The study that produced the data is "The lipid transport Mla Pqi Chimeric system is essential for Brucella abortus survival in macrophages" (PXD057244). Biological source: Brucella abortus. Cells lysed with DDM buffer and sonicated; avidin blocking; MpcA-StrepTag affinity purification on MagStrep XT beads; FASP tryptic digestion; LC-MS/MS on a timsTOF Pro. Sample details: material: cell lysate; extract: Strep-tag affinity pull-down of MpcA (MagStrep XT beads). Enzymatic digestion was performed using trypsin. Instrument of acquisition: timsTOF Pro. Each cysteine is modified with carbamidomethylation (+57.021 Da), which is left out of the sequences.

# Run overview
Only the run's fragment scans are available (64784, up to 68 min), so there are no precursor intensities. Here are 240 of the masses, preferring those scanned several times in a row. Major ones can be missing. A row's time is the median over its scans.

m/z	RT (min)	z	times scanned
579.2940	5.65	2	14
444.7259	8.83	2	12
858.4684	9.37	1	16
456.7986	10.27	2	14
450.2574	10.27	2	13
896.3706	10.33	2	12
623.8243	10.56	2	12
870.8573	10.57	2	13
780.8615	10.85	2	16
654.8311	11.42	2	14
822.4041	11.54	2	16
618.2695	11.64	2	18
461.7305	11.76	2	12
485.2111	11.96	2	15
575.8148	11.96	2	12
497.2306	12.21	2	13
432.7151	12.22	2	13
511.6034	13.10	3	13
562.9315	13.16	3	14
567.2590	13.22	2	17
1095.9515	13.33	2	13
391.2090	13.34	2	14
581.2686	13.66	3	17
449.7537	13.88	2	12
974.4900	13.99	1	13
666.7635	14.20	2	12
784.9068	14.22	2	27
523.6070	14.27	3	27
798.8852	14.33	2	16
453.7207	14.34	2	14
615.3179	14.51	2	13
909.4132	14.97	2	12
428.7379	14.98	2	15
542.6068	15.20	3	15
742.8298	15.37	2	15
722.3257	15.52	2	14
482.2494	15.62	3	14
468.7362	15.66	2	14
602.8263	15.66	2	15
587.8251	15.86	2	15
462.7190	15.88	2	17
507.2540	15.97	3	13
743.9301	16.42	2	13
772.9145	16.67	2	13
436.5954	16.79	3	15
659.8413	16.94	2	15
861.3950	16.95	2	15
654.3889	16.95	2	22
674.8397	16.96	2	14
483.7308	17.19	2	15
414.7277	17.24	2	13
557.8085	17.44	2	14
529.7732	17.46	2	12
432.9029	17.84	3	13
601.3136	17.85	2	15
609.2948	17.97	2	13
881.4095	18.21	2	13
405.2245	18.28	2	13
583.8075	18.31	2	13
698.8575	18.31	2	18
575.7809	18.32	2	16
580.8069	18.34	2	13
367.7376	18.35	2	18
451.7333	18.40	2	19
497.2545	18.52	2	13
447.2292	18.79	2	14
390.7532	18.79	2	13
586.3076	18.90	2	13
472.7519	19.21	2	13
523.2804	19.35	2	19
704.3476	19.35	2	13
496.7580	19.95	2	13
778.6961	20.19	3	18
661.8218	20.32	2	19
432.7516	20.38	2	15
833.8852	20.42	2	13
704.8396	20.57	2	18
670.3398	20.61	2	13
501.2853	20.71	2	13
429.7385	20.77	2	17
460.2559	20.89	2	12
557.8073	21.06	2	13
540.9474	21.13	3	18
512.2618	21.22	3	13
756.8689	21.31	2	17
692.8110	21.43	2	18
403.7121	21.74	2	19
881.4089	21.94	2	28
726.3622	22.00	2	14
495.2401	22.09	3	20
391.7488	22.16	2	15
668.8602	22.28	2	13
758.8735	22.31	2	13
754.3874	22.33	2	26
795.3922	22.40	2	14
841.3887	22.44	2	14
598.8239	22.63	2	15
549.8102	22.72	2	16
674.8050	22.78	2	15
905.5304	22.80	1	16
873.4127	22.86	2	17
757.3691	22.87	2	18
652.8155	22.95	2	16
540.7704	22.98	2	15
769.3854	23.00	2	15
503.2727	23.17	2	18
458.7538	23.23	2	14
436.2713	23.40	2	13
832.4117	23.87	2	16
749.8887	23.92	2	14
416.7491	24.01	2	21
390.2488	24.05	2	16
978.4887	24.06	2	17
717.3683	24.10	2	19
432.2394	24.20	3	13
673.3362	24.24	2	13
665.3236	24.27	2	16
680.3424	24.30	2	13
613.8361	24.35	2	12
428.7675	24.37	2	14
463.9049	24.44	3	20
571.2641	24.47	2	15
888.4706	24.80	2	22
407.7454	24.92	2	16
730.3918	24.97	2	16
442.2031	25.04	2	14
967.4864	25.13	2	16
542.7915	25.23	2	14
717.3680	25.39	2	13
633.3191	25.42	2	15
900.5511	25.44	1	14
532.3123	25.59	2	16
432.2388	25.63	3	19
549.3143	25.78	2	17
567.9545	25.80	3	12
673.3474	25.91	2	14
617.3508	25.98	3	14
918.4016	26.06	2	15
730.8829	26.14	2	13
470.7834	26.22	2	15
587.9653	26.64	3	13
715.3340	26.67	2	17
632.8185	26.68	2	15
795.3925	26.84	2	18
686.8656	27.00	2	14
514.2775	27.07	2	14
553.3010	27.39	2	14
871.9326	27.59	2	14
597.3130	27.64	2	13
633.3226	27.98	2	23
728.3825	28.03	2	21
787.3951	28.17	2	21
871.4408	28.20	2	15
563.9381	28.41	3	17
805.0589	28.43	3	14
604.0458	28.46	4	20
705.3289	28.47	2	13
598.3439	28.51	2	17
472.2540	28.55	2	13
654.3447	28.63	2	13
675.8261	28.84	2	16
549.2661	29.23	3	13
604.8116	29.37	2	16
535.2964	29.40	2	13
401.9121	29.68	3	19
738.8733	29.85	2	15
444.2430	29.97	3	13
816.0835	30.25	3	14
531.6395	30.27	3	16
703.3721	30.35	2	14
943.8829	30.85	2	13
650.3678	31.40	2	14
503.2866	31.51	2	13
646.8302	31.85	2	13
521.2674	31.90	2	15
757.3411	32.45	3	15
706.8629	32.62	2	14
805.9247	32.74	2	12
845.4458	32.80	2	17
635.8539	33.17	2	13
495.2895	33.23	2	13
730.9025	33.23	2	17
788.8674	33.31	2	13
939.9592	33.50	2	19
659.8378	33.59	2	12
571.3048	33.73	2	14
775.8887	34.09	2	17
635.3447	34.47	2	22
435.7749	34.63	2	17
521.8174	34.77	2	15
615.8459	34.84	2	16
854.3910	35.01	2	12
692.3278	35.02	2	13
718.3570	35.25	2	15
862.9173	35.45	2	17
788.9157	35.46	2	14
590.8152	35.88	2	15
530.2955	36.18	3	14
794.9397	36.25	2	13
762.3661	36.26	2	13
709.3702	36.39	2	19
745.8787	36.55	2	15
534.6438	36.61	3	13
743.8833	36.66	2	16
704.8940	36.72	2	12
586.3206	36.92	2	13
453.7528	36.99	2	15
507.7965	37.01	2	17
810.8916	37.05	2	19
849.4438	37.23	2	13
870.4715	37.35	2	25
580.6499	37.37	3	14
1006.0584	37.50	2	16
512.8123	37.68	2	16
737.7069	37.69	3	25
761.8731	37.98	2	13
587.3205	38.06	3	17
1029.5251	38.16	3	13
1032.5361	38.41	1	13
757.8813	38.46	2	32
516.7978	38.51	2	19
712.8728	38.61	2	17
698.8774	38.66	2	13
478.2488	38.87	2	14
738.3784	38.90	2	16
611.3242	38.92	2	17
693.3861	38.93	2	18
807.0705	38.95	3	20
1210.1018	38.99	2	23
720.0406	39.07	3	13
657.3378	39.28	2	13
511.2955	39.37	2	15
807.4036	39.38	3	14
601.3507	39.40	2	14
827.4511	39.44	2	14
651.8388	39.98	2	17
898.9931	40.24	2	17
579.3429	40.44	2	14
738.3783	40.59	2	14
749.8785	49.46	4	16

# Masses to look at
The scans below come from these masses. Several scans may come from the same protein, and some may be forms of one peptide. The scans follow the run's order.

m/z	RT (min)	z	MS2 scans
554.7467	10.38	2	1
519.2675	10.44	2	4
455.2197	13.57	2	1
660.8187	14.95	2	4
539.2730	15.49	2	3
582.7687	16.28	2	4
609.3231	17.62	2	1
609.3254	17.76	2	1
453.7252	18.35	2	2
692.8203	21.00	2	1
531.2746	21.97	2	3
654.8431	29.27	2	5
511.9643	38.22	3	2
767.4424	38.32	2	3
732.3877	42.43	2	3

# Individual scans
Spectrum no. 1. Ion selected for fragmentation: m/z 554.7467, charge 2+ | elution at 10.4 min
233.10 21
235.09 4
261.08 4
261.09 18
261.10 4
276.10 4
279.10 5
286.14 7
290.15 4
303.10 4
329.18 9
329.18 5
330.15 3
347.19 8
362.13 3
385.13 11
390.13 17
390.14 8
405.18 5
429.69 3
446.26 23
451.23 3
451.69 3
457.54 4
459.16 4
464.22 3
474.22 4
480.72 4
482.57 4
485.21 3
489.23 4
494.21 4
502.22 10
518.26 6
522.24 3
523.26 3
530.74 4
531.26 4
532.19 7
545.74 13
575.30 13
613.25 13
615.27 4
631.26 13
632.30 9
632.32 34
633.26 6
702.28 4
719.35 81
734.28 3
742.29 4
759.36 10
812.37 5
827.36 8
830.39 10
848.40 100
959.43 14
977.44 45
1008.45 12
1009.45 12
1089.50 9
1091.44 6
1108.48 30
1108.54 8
Likeliest peptide: MEESGEVEAK
Conf.: 99%
Alternative assignments: none found
From: Inositol-1-monophosphatase (BruAb1_1696, Q57BG9)
Interpreted peaks: 233.10 -> a2, 261.09 -> b2, 286.14 -> int. GEV, 329.18 -> y3-H2O, 347.19 -> y3, 390.13 -> b3, 446.26 -> y4, 459.16 -> b4-H2O, 489.23 -> y9^2, 545.74 -> precursor-H2O^2, 575.30 -> y5, 632.32 -> y6, 719.35 -> y7, 830.39 -> y8-H2O, 848.40 -> y8, 959.43 -> y9-H2O, 977.44 -> y9, 1108.48 -> precursor

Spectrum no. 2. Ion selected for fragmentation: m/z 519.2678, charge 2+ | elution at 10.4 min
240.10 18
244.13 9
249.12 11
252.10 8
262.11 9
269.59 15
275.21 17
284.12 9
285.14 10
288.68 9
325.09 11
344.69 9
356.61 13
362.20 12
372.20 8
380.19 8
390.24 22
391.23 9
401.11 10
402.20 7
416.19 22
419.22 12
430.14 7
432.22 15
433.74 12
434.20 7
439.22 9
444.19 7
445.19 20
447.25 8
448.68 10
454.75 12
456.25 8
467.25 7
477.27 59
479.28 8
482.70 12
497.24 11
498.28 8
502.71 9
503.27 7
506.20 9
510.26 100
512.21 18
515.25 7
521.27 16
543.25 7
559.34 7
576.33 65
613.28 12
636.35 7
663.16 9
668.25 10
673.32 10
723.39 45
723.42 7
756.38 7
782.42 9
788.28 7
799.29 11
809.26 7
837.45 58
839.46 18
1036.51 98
Likeliest peptide: EAGGFVSDKK
Conf.: 99%
Alternative assignments: none found
From: Inositol-1-monophosphatase (BruAb1_1696, Q57BG9)
Interpreted peaks: 240.10 -> b3-H2O, 244.13 -> int. DK, 275.21 -> y2, 288.68 -> y5^2, 362.20 -> y6^2, 390.24 -> y3, 444.19 -> b5-H2O, 454.75 -> y9^2, 477.27 -> y4, 510.26 -> precursor-H2O^2, 543.25 -> b6-H2O, 576.33 -> y5, 723.39 -> y6, 837.45 -> y8

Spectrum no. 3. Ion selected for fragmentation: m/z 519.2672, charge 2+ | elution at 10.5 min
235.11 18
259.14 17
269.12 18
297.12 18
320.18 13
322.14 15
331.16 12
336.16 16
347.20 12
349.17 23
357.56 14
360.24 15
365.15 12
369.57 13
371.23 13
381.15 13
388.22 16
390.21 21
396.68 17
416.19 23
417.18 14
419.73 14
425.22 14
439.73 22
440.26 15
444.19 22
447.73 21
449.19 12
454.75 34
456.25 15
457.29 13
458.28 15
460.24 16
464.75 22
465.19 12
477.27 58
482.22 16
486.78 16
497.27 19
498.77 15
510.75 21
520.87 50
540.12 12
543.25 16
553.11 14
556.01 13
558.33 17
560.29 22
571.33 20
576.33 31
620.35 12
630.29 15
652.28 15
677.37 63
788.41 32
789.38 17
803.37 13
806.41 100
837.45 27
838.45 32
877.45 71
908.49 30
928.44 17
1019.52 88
Same precursor as scan 2 and at about the same time. Recurring here: scan 2's y4, y5, y8 and y9^2.
Likeliest peptide: EAGGFVSDKK
Conf.: 90%
Alternative assignments: none found
From: Inositol-1-monophosphatase (BruAb1_1696, Q57BG9)
Interpreted peaks: 297.12 -> b4-H2O, 331.16 -> int. SDK, 444.19 -> b5-H2O, 454.75 -> y9^2, 460.24 -> y4-NH3, 477.27 -> y4, 510.75 -> precursor-NH3^2, 543.25 -> b6-H2O, 558.33 -> y5-H2O, 576.33 -> y5, 630.29 -> b7-H2O, 837.45 -> y8, 908.49 -> y9

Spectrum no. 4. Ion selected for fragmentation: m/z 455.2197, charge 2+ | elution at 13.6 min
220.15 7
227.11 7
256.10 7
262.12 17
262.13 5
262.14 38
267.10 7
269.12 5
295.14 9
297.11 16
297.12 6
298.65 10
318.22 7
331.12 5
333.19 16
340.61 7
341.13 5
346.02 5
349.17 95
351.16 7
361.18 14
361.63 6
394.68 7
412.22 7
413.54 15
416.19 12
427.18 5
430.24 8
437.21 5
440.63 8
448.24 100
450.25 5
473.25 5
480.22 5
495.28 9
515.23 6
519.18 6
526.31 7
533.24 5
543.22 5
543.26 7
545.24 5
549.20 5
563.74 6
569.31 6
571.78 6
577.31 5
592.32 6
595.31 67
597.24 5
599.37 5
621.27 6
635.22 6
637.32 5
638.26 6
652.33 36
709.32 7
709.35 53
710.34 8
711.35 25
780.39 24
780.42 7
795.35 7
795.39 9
Against scan 3, this peptide measures about 128.10 Da lighter. Shifted by that mass: scan 3's y4 to 349.17 (y3 here), y5 to 448.24 (y4 here), y8 to 709.35 (y7 here), y9 to 780.39 (y8 here).
Likeliest peptide: EAGGFVSDK
Conf.: 99%
Alternative assignments: none found
From: Inositol-1-monophosphatase (BruAb1_1696, Q57BG9)
Interpreted peaks: 262.12 -> int. GGF, 262.14 -> y2, 349.17 -> y3, 361.18 -> int. GGFV, 448.24 -> y4, 543.26 -> b6-H2O, 595.31 -> y5, 652.33 -> y6, 709.35 -> y7, 780.39 -> y8

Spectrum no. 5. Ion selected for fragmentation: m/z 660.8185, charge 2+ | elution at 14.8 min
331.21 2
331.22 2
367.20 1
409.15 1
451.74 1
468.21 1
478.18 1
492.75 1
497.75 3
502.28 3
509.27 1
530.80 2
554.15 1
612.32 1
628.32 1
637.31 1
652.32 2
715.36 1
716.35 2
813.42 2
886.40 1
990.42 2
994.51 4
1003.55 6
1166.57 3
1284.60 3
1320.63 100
Likeliest peptide: GPGDYVSQADRR
Conf.: 90%
Alternative assignments: none found
From: Inositol-1-monophosphatase (BruAb1_1696, Q57BG9)
Interpreted peaks: 331.22 -> y2, 628.32 -> y5-NH3, 652.32 -> precursor-NH3^2, 715.36 -> y6-NH3, 813.42 -> y7-H2O, 990.42 -> b10, 994.51 -> y8, 1166.57 -> y10, 1320.63 -> precursor

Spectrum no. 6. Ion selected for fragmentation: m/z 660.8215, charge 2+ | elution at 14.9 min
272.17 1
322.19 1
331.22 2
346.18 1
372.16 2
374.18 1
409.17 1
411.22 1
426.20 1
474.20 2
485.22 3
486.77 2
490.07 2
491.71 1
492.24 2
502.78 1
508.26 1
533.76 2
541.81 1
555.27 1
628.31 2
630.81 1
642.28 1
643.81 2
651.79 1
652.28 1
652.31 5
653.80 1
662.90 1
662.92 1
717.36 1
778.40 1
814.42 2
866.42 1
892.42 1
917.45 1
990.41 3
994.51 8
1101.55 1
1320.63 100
Same precursor as scan 5 and at about the same time. Shared peaks include scan 5's b10, y2 and y8.
Likeliest peptide: GPGDYVSQADRR
Conf.: 90%
Alternative assignments: none found
From: Inositol-1-monophosphatase (BruAb1_1696, Q57BG9)
Interpreted peaks: 331.22 -> y2, 555.27 -> y9^2, 628.31 -> y5-NH3, 652.31 -> precursor-NH3^2, 814.42 -> y7-NH3, 990.41 -> b10, 994.51 -> y8, 1320.63 -> precursor

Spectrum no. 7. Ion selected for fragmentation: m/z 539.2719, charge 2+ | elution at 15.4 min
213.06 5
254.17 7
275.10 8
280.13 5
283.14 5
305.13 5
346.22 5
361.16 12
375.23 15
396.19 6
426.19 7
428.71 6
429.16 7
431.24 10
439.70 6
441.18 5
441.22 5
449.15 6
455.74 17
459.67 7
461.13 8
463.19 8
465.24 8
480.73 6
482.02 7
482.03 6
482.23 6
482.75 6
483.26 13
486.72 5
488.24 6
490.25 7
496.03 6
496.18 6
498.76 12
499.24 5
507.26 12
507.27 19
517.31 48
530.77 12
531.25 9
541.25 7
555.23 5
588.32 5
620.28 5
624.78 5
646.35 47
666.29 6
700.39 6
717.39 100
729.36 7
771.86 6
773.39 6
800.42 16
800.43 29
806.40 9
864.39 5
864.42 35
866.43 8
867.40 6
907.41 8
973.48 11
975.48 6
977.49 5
Likeliest peptide: NVM[+15.9949]AETAGIR
Conf.: 90%
Alternative assignments: none found
From: Inositol-1-monophosphatase (BruAb1_1696, Q57BG9)
Interpreted peaks: 361.16 -> b3, 507.27 -> precursor-CH4SO^2, 517.31 -> y5, 646.35 -> y6, 717.39 -> y7, 800.43 -> y8-CH4SO, 864.42 -> y8

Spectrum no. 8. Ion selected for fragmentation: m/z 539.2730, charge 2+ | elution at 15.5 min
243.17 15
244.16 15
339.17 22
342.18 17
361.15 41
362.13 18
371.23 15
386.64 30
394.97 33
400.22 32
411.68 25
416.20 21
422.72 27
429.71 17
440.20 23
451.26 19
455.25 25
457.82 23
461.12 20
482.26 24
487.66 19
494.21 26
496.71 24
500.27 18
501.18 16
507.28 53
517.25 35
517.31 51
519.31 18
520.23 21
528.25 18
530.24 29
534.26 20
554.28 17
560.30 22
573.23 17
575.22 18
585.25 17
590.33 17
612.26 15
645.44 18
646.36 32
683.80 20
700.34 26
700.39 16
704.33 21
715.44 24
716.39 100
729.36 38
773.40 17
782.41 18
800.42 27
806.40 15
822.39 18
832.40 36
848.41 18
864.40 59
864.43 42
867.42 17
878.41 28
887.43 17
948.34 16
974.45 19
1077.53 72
Same precursor as scan 7 and at about the same time. The peaks in common include that scan's b3, y5, y6 and y8.
Likeliest peptide: NVM[+15.9949]AETAGIR
Conf.: 90%
Alternative assignments: none found
From: Inositol-1-monophosphatase (BruAb1_1696, Q57BG9)
Interpreted peaks: 361.15 -> b3, 482.26 -> y9^2, 507.28 -> precursor-CH4SO^2, 517.31 -> y5, 646.36 -> y6, 864.43 -> y8

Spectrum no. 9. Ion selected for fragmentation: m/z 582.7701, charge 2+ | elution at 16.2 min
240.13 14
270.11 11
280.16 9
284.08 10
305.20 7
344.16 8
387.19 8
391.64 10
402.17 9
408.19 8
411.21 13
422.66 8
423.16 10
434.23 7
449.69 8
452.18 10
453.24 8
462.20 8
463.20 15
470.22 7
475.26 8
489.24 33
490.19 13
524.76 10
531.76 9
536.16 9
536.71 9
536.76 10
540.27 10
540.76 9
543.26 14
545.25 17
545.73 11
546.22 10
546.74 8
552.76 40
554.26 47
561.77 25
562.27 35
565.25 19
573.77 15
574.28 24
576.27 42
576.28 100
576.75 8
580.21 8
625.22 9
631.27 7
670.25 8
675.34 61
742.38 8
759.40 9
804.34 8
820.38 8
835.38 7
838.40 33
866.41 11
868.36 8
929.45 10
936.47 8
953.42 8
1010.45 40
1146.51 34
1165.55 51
Likeliest peptide: GPGDYVSQADR
Conf.: 99%
Alternative assignments: none found
From: Inositol-1-monophosphatase (BruAb1_1696, Q57BG9)
Interpreted peaks: 344.16 -> y3-NH3, 462.20 -> a5, 489.24 -> y4, 490.19 -> b5, 545.25 -> y10-H2O^2, 554.26 -> y10^2, 573.77 -> precursor-H2O^2, 576.28 -> y5, 675.34 -> y6, 804.34 -> b8, 820.38 -> y7-H2O, 838.40 -> y7, 953.42 -> y8, 1010.45 -> y9

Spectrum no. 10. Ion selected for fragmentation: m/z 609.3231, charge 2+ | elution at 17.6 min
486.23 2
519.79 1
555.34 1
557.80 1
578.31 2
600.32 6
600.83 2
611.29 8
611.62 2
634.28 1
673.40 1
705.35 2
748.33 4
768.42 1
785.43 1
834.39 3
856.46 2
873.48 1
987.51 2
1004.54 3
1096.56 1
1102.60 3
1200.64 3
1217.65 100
Likeliest peptide: NVMAETAGIRR
Conf.: 90%
Alternative assignments: none found
From: Inositol-1-monophosphatase (BruAb1_1696, Q57BG9)
Interpreted peaks: 555.34 -> y5-NH3, 600.32 -> precursor-H2O^2, 673.40 -> y6, 785.43 -> y7-NH3, 856.46 -> y8-NH3, 873.48 -> y8, 987.51 -> y9-NH3, 1004.54 -> y9, 1217.65 -> precursor

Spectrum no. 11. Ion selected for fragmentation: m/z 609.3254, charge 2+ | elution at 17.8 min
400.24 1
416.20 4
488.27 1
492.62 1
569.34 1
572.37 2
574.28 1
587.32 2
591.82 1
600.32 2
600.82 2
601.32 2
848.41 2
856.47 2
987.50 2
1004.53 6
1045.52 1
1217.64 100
Likeliest peptide: NVMAETAGIRR
Conf.: 90%
Alternative assignments: none found
From: Inositol-1-monophosphatase (BruAb1_1696, Q57BG9)
Interpreted peaks: 416.20 -> b4, 572.37 -> y5, 600.32 -> precursor-H2O^2, 600.82 -> precursor-NH3^2, 601.32 -> precursor-NH3^2 iso1, 856.47 -> y8-NH3, 987.50 -> y9-NH3, 1004.53 -> y9, 1217.64 -> precursor

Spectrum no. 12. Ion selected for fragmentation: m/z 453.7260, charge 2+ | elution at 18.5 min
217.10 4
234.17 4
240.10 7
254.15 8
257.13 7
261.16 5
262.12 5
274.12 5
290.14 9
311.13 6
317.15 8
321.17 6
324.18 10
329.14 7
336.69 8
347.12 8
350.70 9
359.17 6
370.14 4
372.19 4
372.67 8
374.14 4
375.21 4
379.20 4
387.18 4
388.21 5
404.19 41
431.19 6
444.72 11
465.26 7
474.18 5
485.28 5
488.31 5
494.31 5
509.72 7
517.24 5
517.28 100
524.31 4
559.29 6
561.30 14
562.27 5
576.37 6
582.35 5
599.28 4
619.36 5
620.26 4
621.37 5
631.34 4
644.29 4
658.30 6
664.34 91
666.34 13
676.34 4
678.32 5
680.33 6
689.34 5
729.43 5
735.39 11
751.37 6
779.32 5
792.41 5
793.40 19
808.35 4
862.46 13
Likeliest peptide: GGGAFLNDR
Conf.: 99%
Alternative assignments: none found
From: Inositol-1-monophosphatase (BruAb1_1696, Q57BG9)
Interpreted peaks: 261.16 -> int. FL, 290.14 -> y2, 375.21 -> int. FLN, 404.19 -> y3, 444.72 -> precursor-H2O^2, 517.28 -> y4, 664.34 -> y5, 735.39 -> y6, 792.41 -> y7

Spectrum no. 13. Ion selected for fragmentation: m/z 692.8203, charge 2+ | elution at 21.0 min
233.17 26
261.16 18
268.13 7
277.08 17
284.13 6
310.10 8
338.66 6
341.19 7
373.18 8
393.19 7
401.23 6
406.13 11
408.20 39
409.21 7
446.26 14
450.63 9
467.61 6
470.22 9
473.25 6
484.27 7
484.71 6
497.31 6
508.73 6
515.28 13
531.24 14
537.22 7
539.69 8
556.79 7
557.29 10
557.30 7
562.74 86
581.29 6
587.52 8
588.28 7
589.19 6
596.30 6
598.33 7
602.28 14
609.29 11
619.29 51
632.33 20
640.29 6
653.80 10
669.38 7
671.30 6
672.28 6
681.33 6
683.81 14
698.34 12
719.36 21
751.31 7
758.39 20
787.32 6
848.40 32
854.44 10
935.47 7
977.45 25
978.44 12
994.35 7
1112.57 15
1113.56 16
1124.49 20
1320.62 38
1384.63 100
Compared with scan 1, the neutral mass is about 276.15 Da heavier. The peaks in common include scan 1's y4, y6, y7, y8 and y9.
Likeliest peptide: FLM[+15.9949]EESGEVEAK
Conf.: 99%
Alternative assignments: none found
From: Inositol-1-monophosphatase (BruAb1_1696, Q57BG9)
Interpreted peaks: 233.17 -> a2, 261.16 -> b2, 408.20 -> b3, 446.26 -> y4, 557.30 -> y5-H2O, 562.74 -> y10^2, 619.29 -> y11^2, 632.33 -> y6, 683.81 -> precursor-H2O^2, 719.36 -> y7, 848.40 -> y8, 977.45 -> y9, 1124.49 -> y10, 1384.63 -> precursor

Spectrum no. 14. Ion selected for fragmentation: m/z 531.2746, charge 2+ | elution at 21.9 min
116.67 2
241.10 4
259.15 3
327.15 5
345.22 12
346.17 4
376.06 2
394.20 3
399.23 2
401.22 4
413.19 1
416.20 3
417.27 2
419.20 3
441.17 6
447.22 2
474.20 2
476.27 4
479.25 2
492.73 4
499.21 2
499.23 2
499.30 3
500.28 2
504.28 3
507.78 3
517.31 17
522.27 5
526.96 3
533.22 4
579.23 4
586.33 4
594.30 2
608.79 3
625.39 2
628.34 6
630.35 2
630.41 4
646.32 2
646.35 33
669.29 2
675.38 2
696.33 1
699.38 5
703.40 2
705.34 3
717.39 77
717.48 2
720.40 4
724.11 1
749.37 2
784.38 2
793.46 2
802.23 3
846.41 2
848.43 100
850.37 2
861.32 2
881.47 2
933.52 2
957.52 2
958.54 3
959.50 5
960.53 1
Against scan 7, this peptide measures about 15.99 Da lighter. Shared peaks include that scan's y5, y6 and y7. Shifted by that mass: that scan's y8 to 848.43.
Likeliest peptide: NVMAETAGIR
Conf.: 99%
Alternative assignments: none found
From: Inositol-1-monophosphatase (BruAb1_1696, Q57BG9)
Interpreted peaks: 327.15 -> b3-H2O, 345.22 -> y3, 399.23 -> y4-NH3, 416.20 -> b4, 499.30 -> y5-H2O, 517.31 -> y5, 522.27 -> precursor-H2O^2, 628.34 -> y6-H2O, 646.35 -> y6, 699.38 -> y7-H2O, 717.39 -> y7, 848.43 -> y8

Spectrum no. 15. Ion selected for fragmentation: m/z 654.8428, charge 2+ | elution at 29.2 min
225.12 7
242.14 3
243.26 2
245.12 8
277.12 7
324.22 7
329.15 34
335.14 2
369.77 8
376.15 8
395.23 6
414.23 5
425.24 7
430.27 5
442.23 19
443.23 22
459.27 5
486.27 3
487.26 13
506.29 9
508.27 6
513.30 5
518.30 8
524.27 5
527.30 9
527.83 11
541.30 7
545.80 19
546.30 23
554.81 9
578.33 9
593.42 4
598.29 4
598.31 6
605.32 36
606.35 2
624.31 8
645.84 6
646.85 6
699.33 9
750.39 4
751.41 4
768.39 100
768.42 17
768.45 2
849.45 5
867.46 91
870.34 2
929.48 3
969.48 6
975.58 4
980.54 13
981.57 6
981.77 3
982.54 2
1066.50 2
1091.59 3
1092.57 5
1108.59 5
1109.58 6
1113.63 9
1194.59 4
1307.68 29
Likeliest peptide: AEQIVYTELSR
Conf.: 99%
Alternative assignments: none found
From: Inositol-1-monophosphatase (BruAb1_1696, Q57BG9)
Interpreted peaks: 245.12 -> y2-NH3, 329.15 -> b3, 414.23 -> a4, 442.23 -> b4, 486.27 -> y4-H2O, 487.26 -> y4-NH3, 513.30 -> a5, 524.27 -> b5-NH3, 541.30 -> b5, 545.80 -> y9-H2O^2, 546.30 -> y9-H2O^2 iso1, 554.81 -> y9^2, 605.32 -> y5, 645.84 -> precursor-H2O^2, 750.39 -> y6-H2O, 768.39 -> y6, 849.45 -> y7-H2O, 867.46 -> y7, 980.54 -> y8, 1091.59 -> y9-NH3, 1108.59 -> y9

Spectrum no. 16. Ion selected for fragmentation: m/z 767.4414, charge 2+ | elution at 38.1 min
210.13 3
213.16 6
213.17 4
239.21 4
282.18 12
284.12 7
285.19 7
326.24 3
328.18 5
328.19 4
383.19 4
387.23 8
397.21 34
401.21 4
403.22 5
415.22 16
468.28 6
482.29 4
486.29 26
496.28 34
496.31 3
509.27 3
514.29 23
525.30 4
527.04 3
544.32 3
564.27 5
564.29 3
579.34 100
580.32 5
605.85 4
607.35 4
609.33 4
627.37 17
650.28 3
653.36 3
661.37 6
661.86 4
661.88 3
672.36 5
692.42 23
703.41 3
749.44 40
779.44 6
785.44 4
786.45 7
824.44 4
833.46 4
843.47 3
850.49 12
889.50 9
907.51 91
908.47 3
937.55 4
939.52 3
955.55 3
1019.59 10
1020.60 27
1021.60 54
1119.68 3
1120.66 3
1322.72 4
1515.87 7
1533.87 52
Likeliest peptide: LVDSVIGTGIPHLGR
Conf.: 99%
Alternative assignments: none found
From: Inositol-1-monophosphatase (BruAb1_1696, Q57BG9)
Interpreted peaks: 213.16 -> b2, 328.19 -> b3, 397.21 -> b4-H2O, 415.22 -> b4, 482.29 -> y4, 486.29 -> a5, 496.28 -> b5-H2O, 514.29 -> b5, 579.34 -> y5, 627.37 -> b6, 661.37 -> y13^2, 692.42 -> y6, 749.44 -> y7, 785.44 -> b8, 824.44 -> b9-H2O, 833.46 -> y8-NH3, 850.49 -> y8, 889.50 -> y9-H2O, 907.51 -> y9, 937.55 -> b10-H2O, 955.55 -> b10, 1020.60 -> y10, 1119.68 -> y11, 1533.87 -> precursor

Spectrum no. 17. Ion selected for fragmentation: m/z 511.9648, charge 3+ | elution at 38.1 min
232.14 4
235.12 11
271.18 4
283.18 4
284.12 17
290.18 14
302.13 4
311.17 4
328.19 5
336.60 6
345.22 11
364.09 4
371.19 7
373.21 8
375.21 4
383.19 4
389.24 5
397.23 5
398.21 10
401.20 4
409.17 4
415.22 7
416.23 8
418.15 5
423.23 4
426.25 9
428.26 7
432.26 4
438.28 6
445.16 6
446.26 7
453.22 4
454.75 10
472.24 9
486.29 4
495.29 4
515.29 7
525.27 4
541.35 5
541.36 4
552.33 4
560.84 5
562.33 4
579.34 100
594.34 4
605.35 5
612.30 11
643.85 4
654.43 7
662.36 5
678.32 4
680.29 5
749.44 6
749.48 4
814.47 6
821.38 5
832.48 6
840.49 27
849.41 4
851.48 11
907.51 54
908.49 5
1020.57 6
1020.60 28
Same neutral mass as scan 16, in a different charge state and at about the same time. Recurring here: scan 16's b3, b4, y5, y7, y9 and y10.
Likeliest peptide: LVDSVIGTGIPHLGR
Conf.: 99%
Alternative assignments: none found
From: Inositol-1-monophosphatase (BruAb1_1696, Q57BG9)
Interpreted peaks: 232.14 -> y2, 235.12 -> int. PH, 284.12 -> int. VDS-H2O, 290.18 -> y5^2, 302.13 -> int. VDS, 328.19 -> b3, 345.22 -> y3, 401.20 -> int. VDSV, 415.22 -> b4, 579.34 -> y5, 749.44 -> y7, 832.48 -> y8-H2O, 907.51 -> y9, 1020.60 -> y10
Another precursor seems to contribute: AIDALIPVGR (2+, m/z 512.81): 371.19 -> b4, 428.26 -> y4, 541.35 -> y5, 654.43 -> y6, 840.49 -> y8

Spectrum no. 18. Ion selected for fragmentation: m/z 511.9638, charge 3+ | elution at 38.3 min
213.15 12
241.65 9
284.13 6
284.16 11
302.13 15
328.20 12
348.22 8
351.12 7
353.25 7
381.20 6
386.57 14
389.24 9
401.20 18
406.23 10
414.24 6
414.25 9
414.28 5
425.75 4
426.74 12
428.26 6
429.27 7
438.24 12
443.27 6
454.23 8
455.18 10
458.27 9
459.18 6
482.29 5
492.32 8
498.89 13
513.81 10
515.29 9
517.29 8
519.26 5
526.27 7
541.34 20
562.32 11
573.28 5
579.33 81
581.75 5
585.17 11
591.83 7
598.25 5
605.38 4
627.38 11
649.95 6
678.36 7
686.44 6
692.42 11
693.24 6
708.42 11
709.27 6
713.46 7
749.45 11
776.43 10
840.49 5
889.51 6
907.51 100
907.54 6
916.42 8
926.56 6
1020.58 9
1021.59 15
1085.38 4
The same neutral mass as scan 16, at another charge and at about the same time. Shared peaks include scan 16's b6, y4, y5, y6, y7, y9 and y10.
Likeliest peptide: LVDSVIGTGIPHLGR
Conf.: 99%
Alternative assignments: none found
From: Inositol-1-monophosphatase (BruAb1_1696, Q57BG9)
Interpreted peaks: 241.65 -> y4^2, 284.13 -> int. VDS-H2O, 302.13 -> int. VDS, 328.20 -> y3-NH3, 425.75 -> y8^2, 482.29 -> y4, 579.33 -> y5, 627.38 -> b6, 692.42 -> y6, 749.45 -> y7, 889.51 -> y9-H2O, 907.51 -> y9, 1020.58 -> y10

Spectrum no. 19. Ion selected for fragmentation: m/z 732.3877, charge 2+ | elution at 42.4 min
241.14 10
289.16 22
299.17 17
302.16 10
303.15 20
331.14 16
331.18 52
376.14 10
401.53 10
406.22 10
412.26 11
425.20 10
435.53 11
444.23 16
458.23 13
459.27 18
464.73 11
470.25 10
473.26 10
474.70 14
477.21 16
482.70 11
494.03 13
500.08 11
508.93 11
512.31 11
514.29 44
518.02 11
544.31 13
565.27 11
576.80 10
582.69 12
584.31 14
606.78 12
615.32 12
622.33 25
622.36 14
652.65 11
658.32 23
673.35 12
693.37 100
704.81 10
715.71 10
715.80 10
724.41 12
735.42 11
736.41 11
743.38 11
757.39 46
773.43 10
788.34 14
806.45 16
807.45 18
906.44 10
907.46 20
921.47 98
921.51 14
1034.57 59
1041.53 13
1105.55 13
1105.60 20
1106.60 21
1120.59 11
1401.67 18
Likeliest peptide: MGAVALDLAYVAGGR
Conf.: 99%
Alternative assignments: none found
From: Inositol-1-monophosphatase (BruAb1_1696, Q57BG9)
Interpreted peaks: 289.16 -> y3, 299.17 -> int. GAVA, 459.27 -> y5, 622.33 -> y6, 658.32 -> b7, 693.37 -> y7, 806.45 -> y8, 921.47 -> y9, 1034.57 -> y10, 1105.60 -> y11, 1106.60 -> y11 iso1

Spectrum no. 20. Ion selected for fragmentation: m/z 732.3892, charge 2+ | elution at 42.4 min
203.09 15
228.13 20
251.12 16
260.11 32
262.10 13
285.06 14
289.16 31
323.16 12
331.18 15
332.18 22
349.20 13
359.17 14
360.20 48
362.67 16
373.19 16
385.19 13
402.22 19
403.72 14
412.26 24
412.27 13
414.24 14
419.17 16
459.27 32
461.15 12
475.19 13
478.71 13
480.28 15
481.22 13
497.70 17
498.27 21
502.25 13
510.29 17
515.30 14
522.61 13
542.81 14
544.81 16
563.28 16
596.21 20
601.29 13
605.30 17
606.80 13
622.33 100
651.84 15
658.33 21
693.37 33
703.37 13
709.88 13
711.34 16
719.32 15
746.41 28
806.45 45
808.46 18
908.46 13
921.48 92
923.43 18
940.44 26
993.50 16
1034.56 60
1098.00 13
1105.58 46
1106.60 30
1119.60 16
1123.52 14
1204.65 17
Same precursor as scan 19 and at about the same time. Recurring here: scan 19's y3, y5, y6, y7, y8, y9, y10 and y11.
Likeliest peptide: MGAVALDLAYVAGGR
Conf.: 99%
Alternative assignments: none found
From: Inositol-1-monophosphatase (BruAb1_1696, Q57BG9)
Interpreted peaks: 228.13 -> int. GAV, 260.11 -> b3, 289.16 -> y3, 331.18 -> a4, 359.17 -> b4, 360.20 -> y4, 459.27 -> y5, 605.30 -> y6-NH3, 622.33 -> y6, 658.33 -> b7, 693.37 -> y7, 806.45 -> y8, 921.48 -> y9, 1034.56 -> y10, 1105.58 -> y11, 1204.65 -> y12

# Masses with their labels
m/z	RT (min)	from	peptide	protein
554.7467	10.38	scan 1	MEESGEVEAK	Inositol-1-monophosphatase (Q57BG9)
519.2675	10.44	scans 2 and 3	EAGGFVSDKK	Inositol-1-monophosphatase (Q57BG9)
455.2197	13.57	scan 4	EAGGFVSDK	Inositol-1-monophosphatase (Q57BG9)
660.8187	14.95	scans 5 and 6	GPGDYVSQADRR	Inositol-1-monophosphatase (Q57BG9)
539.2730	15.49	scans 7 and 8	NVM[+15.9949]AETAGIR	Inositol-1-monophosphatase (Q57BG9)
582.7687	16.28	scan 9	GPGDYVSQADR	Inositol-1-monophosphatase (Q57BG9)
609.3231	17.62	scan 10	NVMAETAGIRR	Inositol-1-monophosphatase (Q57BG9)
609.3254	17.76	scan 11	NVMAETAGIRR	Inositol-1-monophosphatase (Q57BG9)
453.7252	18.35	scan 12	GGGAFLNDR	Inositol-1-monophosphatase (Q57BG9)
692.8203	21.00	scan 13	FLM[+15.9949]EESGEVEAK	Inositol-1-monophosphatase (Q57BG9)
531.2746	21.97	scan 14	NVMAETAGIR	Inositol-1-monophosphatase (Q57BG9)
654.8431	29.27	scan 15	AEQIVYTELSR	Inositol-1-monophosphatase (Q57BG9)
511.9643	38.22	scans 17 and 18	LVDSVIGTGIPHLGR	Inositol-1-monophosphatase (Q57BG9)
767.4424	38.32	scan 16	LVDSVIGTGIPHLGR	Inositol-1-monophosphatase (Q57BG9)
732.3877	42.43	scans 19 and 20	MGAVALDLAYVAGGR	Inositol-1-monophosphatase (Q57BG9)

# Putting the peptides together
- Scans 1, 2, 3, 4, 5, 6, 7, 8, 9, 10, 11, 12, 13, 14, 15, 16, 17, 18, 19 and 20: 12 peptides of Inositol-1-monophosphatase (BruAb1_1696, Q57BG9). These scans cover residues 37-59, 66-77, 132-140, 150-164, 176-201 and 224-233 of its 263 residues.